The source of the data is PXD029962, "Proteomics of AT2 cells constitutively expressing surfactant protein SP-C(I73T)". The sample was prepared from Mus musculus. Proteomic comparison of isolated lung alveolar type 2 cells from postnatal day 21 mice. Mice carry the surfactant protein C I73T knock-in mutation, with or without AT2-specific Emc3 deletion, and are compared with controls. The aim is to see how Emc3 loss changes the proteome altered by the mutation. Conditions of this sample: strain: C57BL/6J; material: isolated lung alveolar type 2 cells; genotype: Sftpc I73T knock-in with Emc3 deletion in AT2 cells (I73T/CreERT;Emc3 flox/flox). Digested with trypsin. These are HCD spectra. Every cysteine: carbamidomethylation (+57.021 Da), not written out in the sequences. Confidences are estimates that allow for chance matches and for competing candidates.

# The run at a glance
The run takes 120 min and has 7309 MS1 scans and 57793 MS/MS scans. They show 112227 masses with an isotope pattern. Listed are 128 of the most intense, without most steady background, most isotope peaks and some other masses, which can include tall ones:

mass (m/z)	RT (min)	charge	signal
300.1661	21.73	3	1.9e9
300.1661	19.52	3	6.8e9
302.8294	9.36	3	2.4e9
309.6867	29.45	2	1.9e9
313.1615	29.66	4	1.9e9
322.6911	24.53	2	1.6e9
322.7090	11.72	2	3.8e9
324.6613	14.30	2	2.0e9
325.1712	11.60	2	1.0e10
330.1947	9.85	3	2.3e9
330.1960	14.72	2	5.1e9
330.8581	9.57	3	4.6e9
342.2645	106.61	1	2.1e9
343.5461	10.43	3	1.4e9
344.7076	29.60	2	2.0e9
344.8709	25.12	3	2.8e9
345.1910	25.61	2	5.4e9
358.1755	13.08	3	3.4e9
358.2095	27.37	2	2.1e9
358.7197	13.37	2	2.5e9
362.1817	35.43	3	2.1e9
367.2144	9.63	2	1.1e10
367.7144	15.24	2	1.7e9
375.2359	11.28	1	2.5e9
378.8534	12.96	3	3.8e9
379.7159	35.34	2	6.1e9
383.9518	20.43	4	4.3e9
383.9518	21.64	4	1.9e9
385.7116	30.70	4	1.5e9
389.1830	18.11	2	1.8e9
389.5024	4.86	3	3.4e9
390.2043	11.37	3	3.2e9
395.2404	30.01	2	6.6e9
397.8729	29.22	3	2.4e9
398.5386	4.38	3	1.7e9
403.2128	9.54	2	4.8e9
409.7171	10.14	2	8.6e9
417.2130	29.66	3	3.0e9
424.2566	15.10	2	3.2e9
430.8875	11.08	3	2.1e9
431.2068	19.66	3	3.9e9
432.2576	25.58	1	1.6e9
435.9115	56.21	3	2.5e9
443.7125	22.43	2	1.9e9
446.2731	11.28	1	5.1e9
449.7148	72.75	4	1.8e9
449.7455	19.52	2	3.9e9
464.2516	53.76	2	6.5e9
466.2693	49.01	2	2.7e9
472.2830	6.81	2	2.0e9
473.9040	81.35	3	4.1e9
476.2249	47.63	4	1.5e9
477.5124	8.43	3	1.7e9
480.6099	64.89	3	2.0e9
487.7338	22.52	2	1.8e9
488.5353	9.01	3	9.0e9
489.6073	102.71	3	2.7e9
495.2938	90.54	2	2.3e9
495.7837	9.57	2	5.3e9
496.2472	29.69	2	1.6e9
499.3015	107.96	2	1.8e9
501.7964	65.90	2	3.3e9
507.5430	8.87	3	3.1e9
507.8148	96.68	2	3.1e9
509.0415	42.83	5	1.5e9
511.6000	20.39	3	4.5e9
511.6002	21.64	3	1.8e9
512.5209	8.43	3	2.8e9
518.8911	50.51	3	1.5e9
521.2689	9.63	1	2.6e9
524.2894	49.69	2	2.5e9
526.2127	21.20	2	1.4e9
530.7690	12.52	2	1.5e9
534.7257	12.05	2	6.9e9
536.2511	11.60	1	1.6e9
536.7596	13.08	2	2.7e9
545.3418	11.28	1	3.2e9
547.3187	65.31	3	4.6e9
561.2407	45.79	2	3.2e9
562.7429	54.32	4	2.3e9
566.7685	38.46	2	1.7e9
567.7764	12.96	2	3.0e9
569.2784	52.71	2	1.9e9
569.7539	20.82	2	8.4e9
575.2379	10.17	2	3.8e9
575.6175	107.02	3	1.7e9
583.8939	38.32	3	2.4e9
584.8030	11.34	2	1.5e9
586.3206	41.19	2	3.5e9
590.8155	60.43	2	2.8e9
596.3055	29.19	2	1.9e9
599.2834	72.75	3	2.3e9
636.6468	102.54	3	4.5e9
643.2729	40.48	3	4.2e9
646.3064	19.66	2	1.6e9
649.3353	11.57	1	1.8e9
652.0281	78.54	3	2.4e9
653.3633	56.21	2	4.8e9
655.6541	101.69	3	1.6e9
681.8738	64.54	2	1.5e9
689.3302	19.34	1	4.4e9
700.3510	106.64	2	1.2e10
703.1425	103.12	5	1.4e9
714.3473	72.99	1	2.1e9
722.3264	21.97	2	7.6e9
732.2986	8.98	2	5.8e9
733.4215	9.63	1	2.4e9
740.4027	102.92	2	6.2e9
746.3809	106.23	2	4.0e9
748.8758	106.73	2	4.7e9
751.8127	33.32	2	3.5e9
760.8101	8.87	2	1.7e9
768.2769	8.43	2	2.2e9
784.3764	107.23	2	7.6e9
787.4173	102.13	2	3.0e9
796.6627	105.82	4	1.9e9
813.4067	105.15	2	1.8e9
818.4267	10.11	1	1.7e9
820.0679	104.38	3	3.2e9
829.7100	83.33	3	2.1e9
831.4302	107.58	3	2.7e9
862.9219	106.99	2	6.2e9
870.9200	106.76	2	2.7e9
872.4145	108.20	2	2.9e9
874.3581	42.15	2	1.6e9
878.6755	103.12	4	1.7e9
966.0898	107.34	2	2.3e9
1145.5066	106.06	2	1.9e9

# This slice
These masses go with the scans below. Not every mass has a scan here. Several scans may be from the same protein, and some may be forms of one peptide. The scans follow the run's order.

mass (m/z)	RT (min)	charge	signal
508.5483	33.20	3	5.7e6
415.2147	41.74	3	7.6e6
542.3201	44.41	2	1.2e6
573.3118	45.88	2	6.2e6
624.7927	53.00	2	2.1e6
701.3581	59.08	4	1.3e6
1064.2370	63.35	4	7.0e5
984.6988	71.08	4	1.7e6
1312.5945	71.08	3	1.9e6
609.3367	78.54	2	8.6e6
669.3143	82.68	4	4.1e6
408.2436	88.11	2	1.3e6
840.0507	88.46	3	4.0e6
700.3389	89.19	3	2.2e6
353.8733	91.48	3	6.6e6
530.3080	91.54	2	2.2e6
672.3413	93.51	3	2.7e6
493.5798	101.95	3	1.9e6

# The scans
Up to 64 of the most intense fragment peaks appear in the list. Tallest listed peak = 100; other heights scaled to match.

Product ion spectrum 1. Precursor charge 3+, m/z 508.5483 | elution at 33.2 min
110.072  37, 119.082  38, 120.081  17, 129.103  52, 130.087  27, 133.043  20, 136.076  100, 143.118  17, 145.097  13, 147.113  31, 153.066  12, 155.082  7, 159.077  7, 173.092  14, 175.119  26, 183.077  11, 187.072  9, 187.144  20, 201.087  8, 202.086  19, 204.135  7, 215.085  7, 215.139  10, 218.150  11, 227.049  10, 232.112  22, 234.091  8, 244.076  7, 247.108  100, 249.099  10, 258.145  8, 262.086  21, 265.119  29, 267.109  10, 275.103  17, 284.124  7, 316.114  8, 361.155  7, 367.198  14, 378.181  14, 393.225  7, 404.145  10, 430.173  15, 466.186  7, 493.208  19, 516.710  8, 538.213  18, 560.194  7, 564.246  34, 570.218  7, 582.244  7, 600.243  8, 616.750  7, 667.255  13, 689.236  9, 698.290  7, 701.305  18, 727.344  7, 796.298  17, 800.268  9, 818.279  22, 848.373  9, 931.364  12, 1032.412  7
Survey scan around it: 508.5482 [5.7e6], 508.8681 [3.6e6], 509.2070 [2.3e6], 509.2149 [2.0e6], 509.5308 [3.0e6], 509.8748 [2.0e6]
Best match: TCVADEFHAGCEK
Estimated confidence: 75%
Also possible: none
Marked peaks: 110.072 (Imm-H); 120.081 (Imm-F); 129.103 (y(1)-H2O); 130.087 (y(1)-NH3); 133.043 (Imm-C(cam)); 147.113 (y(1)); 234.091 (a(2)); 244.076 (b(2)-H2O); 247.108 (y(4)^2+); 258.145 (y(2)-H2O); 262.086 (b(2)); 316.114 (internal ADE); 361.155 (b(3)); 493.208 (y(4)); 538.213 (y(9)-NH3^2+); 564.246 (y(5)); 582.244 (y(10)^2+); 701.305 (y(6)); 848.373 (y(7))

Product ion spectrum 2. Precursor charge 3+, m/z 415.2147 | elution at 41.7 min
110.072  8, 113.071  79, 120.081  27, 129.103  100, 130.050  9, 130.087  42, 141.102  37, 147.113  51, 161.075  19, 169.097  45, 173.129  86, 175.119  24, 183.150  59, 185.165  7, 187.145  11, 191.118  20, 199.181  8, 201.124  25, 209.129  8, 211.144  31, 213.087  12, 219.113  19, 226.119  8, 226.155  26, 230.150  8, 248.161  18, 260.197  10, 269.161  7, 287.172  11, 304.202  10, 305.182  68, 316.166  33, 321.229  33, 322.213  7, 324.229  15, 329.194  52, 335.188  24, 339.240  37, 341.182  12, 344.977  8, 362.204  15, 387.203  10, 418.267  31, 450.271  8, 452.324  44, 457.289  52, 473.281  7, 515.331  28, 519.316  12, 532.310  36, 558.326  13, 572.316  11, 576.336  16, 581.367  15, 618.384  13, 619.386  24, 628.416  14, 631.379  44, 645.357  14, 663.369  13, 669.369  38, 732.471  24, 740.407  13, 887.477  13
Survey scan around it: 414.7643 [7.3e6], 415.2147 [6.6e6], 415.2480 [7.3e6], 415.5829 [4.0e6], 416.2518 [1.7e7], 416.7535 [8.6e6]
Best match: GMPAFAPDKPGR
Estimated confidence: 99%
Also possible: none
Marked peaks: 120.081 (Imm-F); 161.075 (a(2)); 175.119 (y(1)); 329.194 (y(3)); 335.188 (y(6)^2+); 457.289 (y(4)); 572.316 (y(5)); 669.369 (y(6)); 740.407 (y(7)); 887.477 (y(8))

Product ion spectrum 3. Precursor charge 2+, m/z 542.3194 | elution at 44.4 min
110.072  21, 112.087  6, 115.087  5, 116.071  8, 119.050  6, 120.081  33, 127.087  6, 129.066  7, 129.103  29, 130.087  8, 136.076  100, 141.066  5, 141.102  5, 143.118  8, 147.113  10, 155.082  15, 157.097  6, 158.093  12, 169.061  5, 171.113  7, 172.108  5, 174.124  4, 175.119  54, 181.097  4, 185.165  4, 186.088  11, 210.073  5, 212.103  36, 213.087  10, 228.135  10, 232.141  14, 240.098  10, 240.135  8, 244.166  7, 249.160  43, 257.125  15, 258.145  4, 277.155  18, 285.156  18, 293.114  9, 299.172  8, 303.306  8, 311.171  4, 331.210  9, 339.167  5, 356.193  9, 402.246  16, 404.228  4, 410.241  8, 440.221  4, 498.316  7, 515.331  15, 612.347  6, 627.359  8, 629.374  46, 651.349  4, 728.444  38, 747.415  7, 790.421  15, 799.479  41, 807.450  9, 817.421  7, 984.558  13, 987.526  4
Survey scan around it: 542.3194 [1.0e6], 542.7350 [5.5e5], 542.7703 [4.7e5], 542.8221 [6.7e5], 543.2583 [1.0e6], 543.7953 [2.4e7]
Best match: VGQAVNLAVGR
Estimated confidence: 99%
Also possible: none
Marked peaks: 112.087 (Imm-R-NH3); 129.103 (a(2)); 157.097 (b(2)); 158.093 (y(1)-NH3); 175.119 (y(1)); 228.135 (internal AVG); 232.141 (y(2)); 257.125 (internal GQA); 285.156 (b(3)); 299.172 (internal QAV); 331.210 (y(3)); 339.167 (b(4)-NH3); 356.193 (b(4)); 402.246 (y(4)); 515.331 (y(5)); 612.347 (y(6)-NH3); 629.374 (y(6)); 728.444 (y(7)); 799.479 (y(8)); 984.558 (y(10))

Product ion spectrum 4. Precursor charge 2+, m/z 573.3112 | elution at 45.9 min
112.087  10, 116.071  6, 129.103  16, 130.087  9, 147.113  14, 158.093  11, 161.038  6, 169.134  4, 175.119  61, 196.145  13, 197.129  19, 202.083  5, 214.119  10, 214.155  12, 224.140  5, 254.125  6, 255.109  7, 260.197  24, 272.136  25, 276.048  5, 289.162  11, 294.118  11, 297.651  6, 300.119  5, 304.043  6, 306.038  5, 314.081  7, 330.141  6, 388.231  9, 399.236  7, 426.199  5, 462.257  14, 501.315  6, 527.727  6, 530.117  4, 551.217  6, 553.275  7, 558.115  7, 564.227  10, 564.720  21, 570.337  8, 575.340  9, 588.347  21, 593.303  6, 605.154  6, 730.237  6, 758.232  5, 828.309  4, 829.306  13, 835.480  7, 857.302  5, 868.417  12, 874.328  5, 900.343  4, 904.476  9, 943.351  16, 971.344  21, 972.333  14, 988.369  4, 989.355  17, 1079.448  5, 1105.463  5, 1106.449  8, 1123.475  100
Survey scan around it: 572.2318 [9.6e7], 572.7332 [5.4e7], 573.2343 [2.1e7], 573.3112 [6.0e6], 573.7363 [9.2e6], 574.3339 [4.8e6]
Best match: QLSNQISDLK
Estimated confidence: 99%
Also possible: none
Marked peaks: 129.103 (y(1)-H2O); 130.087 (y(1)-NH3); 147.113 (y(1)); 214.155 (a(2)); 224.140 (b(2)-H2O); 260.197 (y(2)); 426.199 (b(4)-NH3); 462.257 (y(4)); 553.275 (b(5)-H2O); 575.340 (y(5)); 868.417 (b(8)-H2O); 904.476 (y(8))

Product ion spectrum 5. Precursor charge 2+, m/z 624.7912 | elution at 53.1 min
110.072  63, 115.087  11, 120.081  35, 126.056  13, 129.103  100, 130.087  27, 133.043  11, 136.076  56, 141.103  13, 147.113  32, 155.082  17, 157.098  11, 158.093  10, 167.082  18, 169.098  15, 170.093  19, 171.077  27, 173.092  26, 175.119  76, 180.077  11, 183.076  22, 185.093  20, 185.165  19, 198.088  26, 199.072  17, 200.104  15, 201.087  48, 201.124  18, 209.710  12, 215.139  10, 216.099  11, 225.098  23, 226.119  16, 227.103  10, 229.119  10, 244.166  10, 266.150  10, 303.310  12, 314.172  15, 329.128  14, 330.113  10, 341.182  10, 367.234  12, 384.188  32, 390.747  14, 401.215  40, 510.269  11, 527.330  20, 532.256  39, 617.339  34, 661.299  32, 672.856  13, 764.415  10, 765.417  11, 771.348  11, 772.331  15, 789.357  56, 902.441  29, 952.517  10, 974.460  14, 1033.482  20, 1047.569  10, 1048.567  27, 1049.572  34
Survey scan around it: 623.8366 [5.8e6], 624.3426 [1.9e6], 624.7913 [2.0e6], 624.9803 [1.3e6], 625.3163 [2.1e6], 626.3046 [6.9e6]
Best match: QSMLQEMPER
Estimated confidence: 99%
Also possible: none
Marked peaks: 158.093 (y(1)-NH3); 175.119 (y(1)); 198.088 (b(2)-H2O); 199.072 (b(2)-NH3); 216.099 (b(2)); 329.128 (b(3)-H2O); 330.113 (b(3)-NH3); 384.188 (y(3)-NH3); 401.215 (y(3)); 532.256 (y(4)); 661.299 (y(5)); 771.348 (y(6)-H2O); 772.331 (y(6)-NH3); 789.357 (y(6)); 902.441 (y(7)); 1033.482 (y(8))

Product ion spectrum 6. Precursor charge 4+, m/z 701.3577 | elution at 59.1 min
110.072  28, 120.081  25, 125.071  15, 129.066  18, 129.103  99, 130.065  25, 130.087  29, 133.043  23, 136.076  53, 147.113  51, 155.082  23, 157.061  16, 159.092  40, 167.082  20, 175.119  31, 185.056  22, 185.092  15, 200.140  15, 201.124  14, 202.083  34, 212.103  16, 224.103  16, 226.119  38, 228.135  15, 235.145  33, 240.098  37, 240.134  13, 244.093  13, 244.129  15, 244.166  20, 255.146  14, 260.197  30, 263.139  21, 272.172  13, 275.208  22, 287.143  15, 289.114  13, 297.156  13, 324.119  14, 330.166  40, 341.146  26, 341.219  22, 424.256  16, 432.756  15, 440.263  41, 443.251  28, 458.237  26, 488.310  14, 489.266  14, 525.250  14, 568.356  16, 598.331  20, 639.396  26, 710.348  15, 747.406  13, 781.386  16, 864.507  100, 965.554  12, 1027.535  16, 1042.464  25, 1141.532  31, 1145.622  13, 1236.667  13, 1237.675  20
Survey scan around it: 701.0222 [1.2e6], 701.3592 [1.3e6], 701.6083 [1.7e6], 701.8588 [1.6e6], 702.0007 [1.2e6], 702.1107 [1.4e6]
Best match: VTEIVTDCRLSGETDSSSVSIFTGIK via the M+1 peak
Estimated confidence: 90%
Also possible: none
Marked peaks: 120.081 (Imm-F); 129.103 (y(1)-H2O); 130.087 (y(1)-NH3); 133.043 (Imm-C(cam)); 147.113 (y(1)); 201.124 (b(2)); 260.197 (y(2)); 330.166 (b(3)); 443.251 (b(4)); 781.386 (b(14)^2+)

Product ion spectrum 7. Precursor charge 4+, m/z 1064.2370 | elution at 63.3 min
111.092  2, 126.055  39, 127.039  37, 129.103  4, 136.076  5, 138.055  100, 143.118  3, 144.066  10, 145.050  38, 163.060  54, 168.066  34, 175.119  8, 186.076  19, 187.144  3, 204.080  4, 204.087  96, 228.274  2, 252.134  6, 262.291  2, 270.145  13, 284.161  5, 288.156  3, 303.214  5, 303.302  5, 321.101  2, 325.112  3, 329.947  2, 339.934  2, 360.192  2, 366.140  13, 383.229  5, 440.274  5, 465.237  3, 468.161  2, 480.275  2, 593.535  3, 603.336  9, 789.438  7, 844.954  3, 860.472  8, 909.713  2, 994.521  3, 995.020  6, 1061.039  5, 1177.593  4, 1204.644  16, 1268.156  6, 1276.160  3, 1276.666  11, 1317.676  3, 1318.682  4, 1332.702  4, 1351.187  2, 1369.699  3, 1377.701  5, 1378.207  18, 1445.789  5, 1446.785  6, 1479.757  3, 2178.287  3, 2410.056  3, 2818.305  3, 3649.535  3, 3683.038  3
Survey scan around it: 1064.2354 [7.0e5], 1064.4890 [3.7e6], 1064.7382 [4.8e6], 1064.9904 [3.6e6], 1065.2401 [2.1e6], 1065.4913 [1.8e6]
Best match: VSTLYANN[Glycan:HexNAc2Hex8]GSVLQGSTVASVYHKR
Estimated confidence: 90%
Also possible: none
Marked peaks: 136.076 (Imm-Y); 138.055 (HexNAc fragment oxonium); 144.066 (HexNAc fragment oxonium); 168.066 (HexNAc-2H2O oxonium); 175.119 (y(1)); 186.076 (HexNAc-H2O oxonium); 204.087 (HexNAc oxonium); 270.145 (b(3)-H2O); 288.156 (b(3)); 303.214 (y(2)); 366.140 (HexHexNAc oxonium); 383.229 (b(4)-H2O); 440.274 (y(3)); 465.237 (internal STLY); 480.275 (y(8)^2+); 603.336 (y(4)); 789.438 (y(6)); 844.954 (y(16)^2+); 860.472 (y(7)); 994.521 (y(19)^2+); 995.020 (y(19)^2+ M+1); 1204.644 (y(11)); 1276.160 (Y0^2+); 1332.702 (y(12)); 1377.701 (Y1^2+); 1445.789 (y(13)); 1446.785 (y(13) M+1)

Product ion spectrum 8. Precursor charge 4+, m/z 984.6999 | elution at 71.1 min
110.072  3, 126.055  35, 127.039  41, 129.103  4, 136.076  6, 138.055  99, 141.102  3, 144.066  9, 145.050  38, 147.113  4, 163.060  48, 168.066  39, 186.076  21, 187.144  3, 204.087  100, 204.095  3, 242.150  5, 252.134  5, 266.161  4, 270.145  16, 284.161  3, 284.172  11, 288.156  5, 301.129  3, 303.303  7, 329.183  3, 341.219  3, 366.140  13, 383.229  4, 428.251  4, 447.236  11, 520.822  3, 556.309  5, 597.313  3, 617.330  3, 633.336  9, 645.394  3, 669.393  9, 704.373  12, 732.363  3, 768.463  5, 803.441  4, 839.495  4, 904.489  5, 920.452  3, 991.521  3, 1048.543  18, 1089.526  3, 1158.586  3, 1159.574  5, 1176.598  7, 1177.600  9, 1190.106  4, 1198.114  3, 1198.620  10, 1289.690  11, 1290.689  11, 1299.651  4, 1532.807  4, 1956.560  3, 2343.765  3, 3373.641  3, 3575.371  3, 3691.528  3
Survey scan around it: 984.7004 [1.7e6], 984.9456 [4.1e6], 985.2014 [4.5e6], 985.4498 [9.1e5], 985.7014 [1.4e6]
Best match: VSTLYANN[Glycan:HexNAc2Hex7]GSVLQGSTVASVYHK
Estimated confidence: 90%
Also possible: none
Marked peaks: 110.072 (Imm-H); 129.103 (y(1)-H2O); 136.076 (Imm-Y); 138.055 (HexNAc fragment oxonium); 144.066 (HexNAc fragment oxonium); 147.113 (y(1)); 168.066 (HexNAc-2H2O oxonium); 186.076 (HexNAc-H2O oxonium); 204.087 (HexNAc oxonium); 242.150 (internal LQ); 266.161 (y(2)-H2O); 270.145 (b(3)-H2O); 284.172 (y(2)); 288.156 (b(3)); 301.129 (internal YH); 341.219 (internal VLQ); 366.140 (HexHexNAc oxonium); 383.229 (b(4)-H2O); 428.251 (internal SVLQ); 447.236 (y(3)); 617.330 (b(6)-H2O); 633.336 (y(5)); 704.373 (y(6)); 732.363 (b(7)-NH3); 803.441 (y(7)); 904.489 (y(8)); 920.452 (b(9)); 991.521 (y(9)); 1048.543 (y(10)); 1089.526 (b(11)-NH3); 1158.586 (y(11)-H2O); 1159.574 (y(11)-NH3); 1176.598 (y(11)); 1177.600 (y(11) M+1); 1198.114 (Y0^2+); 1289.690 (y(12)); 1290.689 (y(12) M+1); 1299.651 (Y1^2+); 1532.807 (y(15))

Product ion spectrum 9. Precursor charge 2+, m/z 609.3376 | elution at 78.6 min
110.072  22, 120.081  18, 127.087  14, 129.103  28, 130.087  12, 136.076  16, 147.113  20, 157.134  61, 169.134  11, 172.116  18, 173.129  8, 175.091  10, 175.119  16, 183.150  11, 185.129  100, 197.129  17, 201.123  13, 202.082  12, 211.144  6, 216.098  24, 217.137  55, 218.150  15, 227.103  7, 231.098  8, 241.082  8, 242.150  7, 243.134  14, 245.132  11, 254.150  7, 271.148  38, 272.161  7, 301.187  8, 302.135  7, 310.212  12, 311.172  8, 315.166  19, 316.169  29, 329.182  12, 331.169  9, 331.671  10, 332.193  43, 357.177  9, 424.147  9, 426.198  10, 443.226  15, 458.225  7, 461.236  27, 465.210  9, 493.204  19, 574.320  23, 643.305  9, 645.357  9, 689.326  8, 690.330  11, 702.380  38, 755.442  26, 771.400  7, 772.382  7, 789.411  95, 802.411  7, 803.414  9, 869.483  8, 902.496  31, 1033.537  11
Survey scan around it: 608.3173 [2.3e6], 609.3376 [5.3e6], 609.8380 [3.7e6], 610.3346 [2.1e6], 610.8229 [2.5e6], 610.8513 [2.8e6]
Best match: LAMLSGALENAK
Estimated confidence: 90%
Also possible: none
Marked peaks: 129.103 (y(1)-H2O); 130.087 (y(1)-NH3); 147.113 (y(1)); 157.134 (a(2)); 185.129 (b(2)); 201.123 (y(2)-NH3); 216.098 (internal SGA); 217.137 (internal ML-CO); 218.150 (y(2)); 242.150 (internal GAL); 243.134 (internal LE); 245.132 (internal ML); 315.166 (y(3)-NH3); 316.169 (b(3)); 329.182 (internal LSGA); 332.193 (y(3)); 357.177 (internal LEN); 443.226 (y(4)-H2O); 461.236 (y(4)); 574.320 (y(5)); 645.357 (y(6)); 702.380 (y(7)); 771.400 (y(8)-H2O); 772.382 (y(8)-NH3); 789.411 (y(8)); 902.496 (y(9)); 1033.537 (y(10))

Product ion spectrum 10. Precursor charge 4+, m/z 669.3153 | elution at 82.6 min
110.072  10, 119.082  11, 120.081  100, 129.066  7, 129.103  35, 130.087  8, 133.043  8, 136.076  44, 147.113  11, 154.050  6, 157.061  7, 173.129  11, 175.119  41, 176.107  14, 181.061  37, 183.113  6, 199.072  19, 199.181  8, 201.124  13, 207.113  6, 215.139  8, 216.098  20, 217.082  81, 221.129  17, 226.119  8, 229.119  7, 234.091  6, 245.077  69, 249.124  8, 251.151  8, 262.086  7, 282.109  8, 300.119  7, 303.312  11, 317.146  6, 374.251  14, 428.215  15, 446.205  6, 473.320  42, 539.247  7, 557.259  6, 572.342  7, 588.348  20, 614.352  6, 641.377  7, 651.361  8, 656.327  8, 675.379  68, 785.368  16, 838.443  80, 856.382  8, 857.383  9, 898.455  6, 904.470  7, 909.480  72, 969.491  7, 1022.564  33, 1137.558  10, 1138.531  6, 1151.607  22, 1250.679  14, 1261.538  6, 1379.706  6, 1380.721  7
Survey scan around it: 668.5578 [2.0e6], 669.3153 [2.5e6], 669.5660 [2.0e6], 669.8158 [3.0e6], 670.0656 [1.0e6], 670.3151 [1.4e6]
Best match: DEFTNTCPSDKEVEIAYSDVAKR
Estimated confidence: 99%
Also possible: none
Marked peaks: 120.081 (Imm-F); 133.043 (Imm-C(cam)); 136.076 (Imm-Y); 175.119 (y(1)); 201.124 (internal EV-CO); 216.098 (internal TN); 217.082 (a(2)); 221.129 (internal FT-CO); 229.119 (internal EV); 234.091 (internal TC-CO); 245.077 (b(2)); 249.124 (internal FT); 262.086 (internal TC); 282.109 (internal PSD-H2O); 300.119 (internal PSD); 317.146 (internal TNT); 374.251 (y(3)); 428.215 (internal PSDK); 473.320 (y(4)); 557.259 (internal PSDKE); 588.348 (y(5)); 656.327 (y(17)^3+); 675.379 (y(6)); 838.443 (y(7)); 909.480 (y(8)); 1022.564 (y(9)); 1151.607 (y(10)); 1250.679 (y(11)); 1379.706 (y(12)); 1380.721 (y(12) M+1)

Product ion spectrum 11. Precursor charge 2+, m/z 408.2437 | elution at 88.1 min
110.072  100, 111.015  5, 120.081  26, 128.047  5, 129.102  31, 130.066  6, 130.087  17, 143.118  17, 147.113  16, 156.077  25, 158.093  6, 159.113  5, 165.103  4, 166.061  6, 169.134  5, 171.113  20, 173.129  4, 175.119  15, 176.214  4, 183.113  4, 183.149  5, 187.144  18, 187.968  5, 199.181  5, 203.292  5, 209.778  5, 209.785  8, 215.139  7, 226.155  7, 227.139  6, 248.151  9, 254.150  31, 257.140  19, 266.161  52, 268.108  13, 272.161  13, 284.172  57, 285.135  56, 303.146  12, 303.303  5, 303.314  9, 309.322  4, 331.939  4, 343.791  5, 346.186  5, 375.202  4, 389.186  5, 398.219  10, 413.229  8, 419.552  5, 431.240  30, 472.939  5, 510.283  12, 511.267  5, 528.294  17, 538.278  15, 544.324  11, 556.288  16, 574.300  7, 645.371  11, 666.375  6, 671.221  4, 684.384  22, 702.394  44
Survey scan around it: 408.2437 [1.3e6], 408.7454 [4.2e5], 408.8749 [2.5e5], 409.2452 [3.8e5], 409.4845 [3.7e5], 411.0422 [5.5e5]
Best match: IGTIFHK
Estimated confidence: 99%
Also possible: none
Marked peaks: 110.072 (Imm-H); 120.081 (Imm-F); 129.102 (y(1)-H2O); 130.087 (y(1)-NH3); 143.118 (a(2)); 147.113 (y(1)); 171.113 (b(2)); 187.144 (internal TI-CO); 215.139 (internal TI); 254.150 (b(3)-H2O); 257.140 (internal FH-CO); 266.161 (y(2)-H2O); 272.161 (b(3)); 284.172 (y(2)); 285.135 (internal FH); 398.219 (internal IFH); 413.229 (y(3)-H2O); 431.240 (y(3)); 544.324 (y(4)); 645.371 (y(5)); 684.384 (y(6)-H2O); 702.394 (y(6))

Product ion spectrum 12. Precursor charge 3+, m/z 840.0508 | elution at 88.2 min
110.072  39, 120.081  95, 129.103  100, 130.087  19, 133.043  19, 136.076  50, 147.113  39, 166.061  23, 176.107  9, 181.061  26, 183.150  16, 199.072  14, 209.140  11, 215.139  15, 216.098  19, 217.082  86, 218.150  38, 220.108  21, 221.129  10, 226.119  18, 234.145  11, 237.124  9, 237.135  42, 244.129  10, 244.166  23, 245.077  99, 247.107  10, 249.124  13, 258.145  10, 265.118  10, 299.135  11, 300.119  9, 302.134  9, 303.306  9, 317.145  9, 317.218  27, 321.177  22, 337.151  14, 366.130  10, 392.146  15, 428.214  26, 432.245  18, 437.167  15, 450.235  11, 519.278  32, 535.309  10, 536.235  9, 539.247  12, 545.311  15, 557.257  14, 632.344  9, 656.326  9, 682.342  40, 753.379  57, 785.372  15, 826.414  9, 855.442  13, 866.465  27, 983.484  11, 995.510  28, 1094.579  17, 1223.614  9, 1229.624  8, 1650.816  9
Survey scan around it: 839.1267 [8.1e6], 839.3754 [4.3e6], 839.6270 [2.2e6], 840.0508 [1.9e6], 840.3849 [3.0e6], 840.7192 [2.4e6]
Compared with scan 10, the neutral mass is about 156.10 Da lighter. Shared peaks include that scan's b(2). Moved by the same mass: that scan's y(3) to 218.150 (y(2) here), y(4) to 317.218 (y(3) here), y(5) to 432.245 (y(4) here), y(6) to 519.278 (y(5) here), y(7) to 682.342 (y(6) here).
Best match: DEFTNTCPSDKEVEIAYSDVAK
Estimated confidence: 99%
Also possible: none
Marked peaks: 120.081 (Imm-F); 129.103 (y(1)-H2O); 130.087 (y(1)-NH3); 133.043 (Imm-C(cam)); 136.076 (Imm-Y); 147.113 (y(1)); 216.098 (internal TN); 217.082 (a(2)); 218.150 (y(2)); 221.129 (internal FT-CO); 244.129 (internal DK); 245.077 (b(2)); 249.124 (internal FT); 258.145 (internal KE); 299.135 (internal TNT-H2O); 300.119 (internal PSD); 302.134 (internal SDV); 317.145 (internal TNT); 317.218 (y(3)); 366.130 (internal YSD); 392.146 (b(3)); 428.214 (internal PSDK); 432.245 (y(4)); 437.167 (internal AYSD); 519.278 (y(5)); 557.257 (internal PSDKE); 656.326 (internal PSDKEV); 682.342 (y(6)); 753.379 (y(7)); 866.465 (y(8)); 995.510 (y(9)); 1094.579 (y(10)); 1223.614 (y(11)); 1650.816 (y(15))

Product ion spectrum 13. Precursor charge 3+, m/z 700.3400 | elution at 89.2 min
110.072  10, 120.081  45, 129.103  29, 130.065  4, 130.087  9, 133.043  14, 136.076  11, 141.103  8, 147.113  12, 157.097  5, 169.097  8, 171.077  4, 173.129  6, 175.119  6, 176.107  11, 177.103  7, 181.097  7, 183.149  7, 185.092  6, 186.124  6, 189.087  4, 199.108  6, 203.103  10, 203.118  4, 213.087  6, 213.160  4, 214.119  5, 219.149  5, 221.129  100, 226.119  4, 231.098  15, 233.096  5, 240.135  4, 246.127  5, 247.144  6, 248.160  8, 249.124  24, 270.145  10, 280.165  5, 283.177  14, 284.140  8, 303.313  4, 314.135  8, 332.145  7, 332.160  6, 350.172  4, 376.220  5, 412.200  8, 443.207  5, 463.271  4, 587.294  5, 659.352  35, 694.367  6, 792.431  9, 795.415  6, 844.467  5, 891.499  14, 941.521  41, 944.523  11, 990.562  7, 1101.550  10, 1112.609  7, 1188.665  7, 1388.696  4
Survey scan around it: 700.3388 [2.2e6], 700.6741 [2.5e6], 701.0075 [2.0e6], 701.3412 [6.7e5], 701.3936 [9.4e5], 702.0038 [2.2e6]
Best match: TFTETMSSLCPGKPWQTK
Estimated confidence: 99%
Also possible: none
Marked peaks: 120.081 (Imm-F); 129.103 (y(1)-H2O); 130.087 (y(1)-NH3); 133.043 (Imm-C(cam)); 147.113 (y(1)); 186.124 (internal GK); 203.103 (internal TE-CO); 213.087 (internal TE-H2O); 221.129 (a(2)); 231.098 (internal TE); 233.096 (internal TM); 248.160 (y(2)); 249.124 (b(2)); 283.177 (internal PGK); 284.140 (internal PW); 314.135 (internal TET-H2O); 332.145 (internal TET); 332.160 (b(3)-H2O); 350.172 (b(3)); 376.220 (y(3)); 412.200 (internal PWQ); 443.207 (internal CPGK); 659.352 (y(5)); 694.367 (internal PGKPWQ); 844.467 (y(7)); 941.521 (y(8)); 1101.550 (y(9)); 1388.696 (y(12))

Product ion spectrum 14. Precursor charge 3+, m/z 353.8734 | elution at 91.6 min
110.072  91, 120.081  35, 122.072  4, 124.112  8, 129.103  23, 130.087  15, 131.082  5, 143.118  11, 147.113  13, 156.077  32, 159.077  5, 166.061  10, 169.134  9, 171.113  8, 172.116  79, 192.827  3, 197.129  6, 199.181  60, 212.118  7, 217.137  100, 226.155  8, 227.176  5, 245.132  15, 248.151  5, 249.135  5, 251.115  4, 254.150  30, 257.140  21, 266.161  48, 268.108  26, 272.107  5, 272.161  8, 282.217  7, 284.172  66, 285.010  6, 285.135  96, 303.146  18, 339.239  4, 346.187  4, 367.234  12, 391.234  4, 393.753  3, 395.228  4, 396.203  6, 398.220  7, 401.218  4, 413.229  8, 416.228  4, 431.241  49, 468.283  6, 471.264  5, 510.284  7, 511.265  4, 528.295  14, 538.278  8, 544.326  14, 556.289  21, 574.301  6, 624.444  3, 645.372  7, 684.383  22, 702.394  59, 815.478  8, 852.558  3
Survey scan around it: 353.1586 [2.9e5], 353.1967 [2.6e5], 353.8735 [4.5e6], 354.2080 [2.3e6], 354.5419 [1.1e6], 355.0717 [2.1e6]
Relative to scan 11, this peptide measures about 244.13 Da heavier. Shared peaks include scan 11's y(1), y(2), y(3), y(4), y(5) and y(6).
Best match: MLIGTIFHK
Estimated confidence: 99%
Also possible: none
Marked peaks: 110.072 (Imm-H); 120.081 (Imm-F); 129.103 (y(1)-H2O); 130.087 (y(1)-NH3); 131.082 (internal GT-CO); 143.118 (internal IG-CO); 147.113 (y(1)); 159.077 (internal GT); 171.113 (internal IG); 199.181 (internal LI-CO); 217.137 (a(2)); 227.176 (internal LI); 245.132 (b(2)); 254.150 (internal IGT-H2O); 257.140 (internal FH-CO); 266.161 (y(2)-H2O); 272.161 (internal IGT); 284.172 (y(2)); 285.135 (internal FH); 398.220 (internal IFH); 413.229 (y(3)-H2O); 431.241 (y(3)); 544.326 (y(4)); 645.372 (y(5)); 684.383 (y(6)-H2O); 702.394 (y(6)); 815.478 (y(7))

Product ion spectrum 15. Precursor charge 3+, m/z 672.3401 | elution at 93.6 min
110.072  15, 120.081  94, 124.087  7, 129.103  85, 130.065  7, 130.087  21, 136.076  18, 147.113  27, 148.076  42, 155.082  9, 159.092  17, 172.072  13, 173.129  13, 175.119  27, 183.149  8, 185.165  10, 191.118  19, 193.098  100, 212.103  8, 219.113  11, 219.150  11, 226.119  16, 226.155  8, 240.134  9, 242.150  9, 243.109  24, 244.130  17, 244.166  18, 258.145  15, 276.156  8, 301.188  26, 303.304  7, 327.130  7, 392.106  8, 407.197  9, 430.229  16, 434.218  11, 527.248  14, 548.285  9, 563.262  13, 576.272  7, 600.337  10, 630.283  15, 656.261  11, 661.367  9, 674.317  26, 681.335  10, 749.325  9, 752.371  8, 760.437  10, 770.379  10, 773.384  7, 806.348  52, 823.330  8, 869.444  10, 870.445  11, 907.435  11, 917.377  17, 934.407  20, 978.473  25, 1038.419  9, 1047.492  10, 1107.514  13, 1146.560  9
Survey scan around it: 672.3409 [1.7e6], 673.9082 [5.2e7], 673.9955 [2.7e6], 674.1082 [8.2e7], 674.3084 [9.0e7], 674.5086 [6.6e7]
Best match: NGAVQAASAVVLQGGEEMQR
Estimated confidence: 99%
Also possible: none
Marked peaks: 172.072 (b(2)); 175.119 (y(1)); 240.134 (internal SAV-H2O); 243.109 (b(3)); 258.145 (internal SAV); 434.218 (y(3)); 563.262 (y(4)); 681.335 (b(8)-H2O); 749.325 (y(6)); 752.371 (b(9)-H2O); 770.379 (b(9)); 773.384 (y(15)^2+); 806.348 (y(7)); 869.444 (b(10)); 870.445 (b(10) M+1); 917.377 (y(8)-NH3); 934.407 (y(8)); 1047.492 (y(9)); 1146.560 (y(10))

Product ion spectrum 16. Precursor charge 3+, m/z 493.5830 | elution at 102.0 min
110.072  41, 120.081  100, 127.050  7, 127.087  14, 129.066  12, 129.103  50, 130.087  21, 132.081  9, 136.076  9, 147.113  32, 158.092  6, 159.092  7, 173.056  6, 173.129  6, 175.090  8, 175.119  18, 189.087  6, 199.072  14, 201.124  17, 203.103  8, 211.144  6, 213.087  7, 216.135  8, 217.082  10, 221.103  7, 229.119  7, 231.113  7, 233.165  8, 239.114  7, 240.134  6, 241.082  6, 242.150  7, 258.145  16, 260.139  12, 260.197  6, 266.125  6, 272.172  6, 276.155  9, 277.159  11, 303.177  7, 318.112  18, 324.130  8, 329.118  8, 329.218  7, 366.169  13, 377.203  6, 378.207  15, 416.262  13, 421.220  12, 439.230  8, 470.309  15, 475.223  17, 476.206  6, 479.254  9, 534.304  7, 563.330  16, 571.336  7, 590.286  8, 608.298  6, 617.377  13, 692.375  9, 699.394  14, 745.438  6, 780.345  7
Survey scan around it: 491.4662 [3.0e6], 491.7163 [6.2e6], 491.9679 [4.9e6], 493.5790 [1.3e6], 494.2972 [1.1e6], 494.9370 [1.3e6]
Best match: AMDLVQEEFLQR
Estimated confidence: 99%
Also possible: none
Marked peaks: 120.081 (Imm-F); 158.092 (y(1)-NH3); 175.090 (a(2)); 175.119 (y(1)); 303.177 (y(2)); 318.112 (b(3)); 416.262 (y(3)); 563.330 (y(4)); 692.375 (y(5))

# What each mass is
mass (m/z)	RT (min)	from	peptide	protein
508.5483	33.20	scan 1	TCVADEFHAGCEK (uncertain)	-
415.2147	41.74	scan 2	GMPAFAPDKPGR	Pon3
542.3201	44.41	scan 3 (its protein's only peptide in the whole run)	VGQAVNLAVGR	Ctnnal1 (rests on one peptide)
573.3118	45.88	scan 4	QLSNQISDLK	Poc5
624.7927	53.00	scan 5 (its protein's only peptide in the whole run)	QSMLQEMPER	Uqcc3 (rests on one peptide)
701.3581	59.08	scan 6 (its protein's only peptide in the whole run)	VTEIVTDCRLSGETDSSSVSIFTGIK via the M+1 peak	Ctnnal1 (rests on one peptide)
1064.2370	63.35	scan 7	VSTLYANN[Glycan:HexNAc2Hex8]GSVLQGSTVASVYHKR	Pon3
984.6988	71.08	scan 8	VSTLYANN[Glycan:HexNAc2Hex7]GSVLQGSTVASVYHK	Pon3
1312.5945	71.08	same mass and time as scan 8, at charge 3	VSTLYANN[Glycan:HexNAc2Hex7]GSVLQGSTVASVYHK	Pon3
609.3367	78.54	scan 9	LAMLSGALENAK	Poc5
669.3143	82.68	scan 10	DEFTNTCPSDKEVEIAYSDVAKR	Clic4
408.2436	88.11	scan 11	IGTIFHK	Pon3
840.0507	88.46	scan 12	DEFTNTCPSDKEVEIAYSDVAK	Clic4
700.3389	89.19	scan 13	TFTETMSSLCPGKPWQTK	Myg1
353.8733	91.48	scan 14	MLIGTIFHK	Pon3
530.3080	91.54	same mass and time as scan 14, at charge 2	MLIGTIFHK	Pon3
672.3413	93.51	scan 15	NGAVQAASAVVLQGGEEMQR	Pepd
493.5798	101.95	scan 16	AMDLVQEEFLQR	Myg1

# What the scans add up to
- Scans 2, 7, 8, 11 and 14: 5 peptides of Serum paraoxonase/lactonase 3 (Pon3, Q62087). These scans cover residues 73-84 and 316-348 of its 354 residues.
- Scans 3 and 6: 2 peptides of Alpha-catulin (Ctnnal1, O88327). These scans cover residues 70-80 and 271-296 of its 731 residues.
- Scans 4 and 9: 2 peptides of Centrosomal protein POC5 (Poc5, Q9DBS8). These scans cover residues 190-199 and 307-318 of its 558 residues.
- Scans 10 and 12: 2 peptides of Chloride intracellular channel protein 4 (Clic4, Q9QYB1). These scans cover residues 228-250 of its 253 residues.
- Scans 13 and 16: 2 peptides of MYG1 exonuclease (Myg1, Q9JK81). These scans cover residues 110-127 and 219-230 of its 380 residues.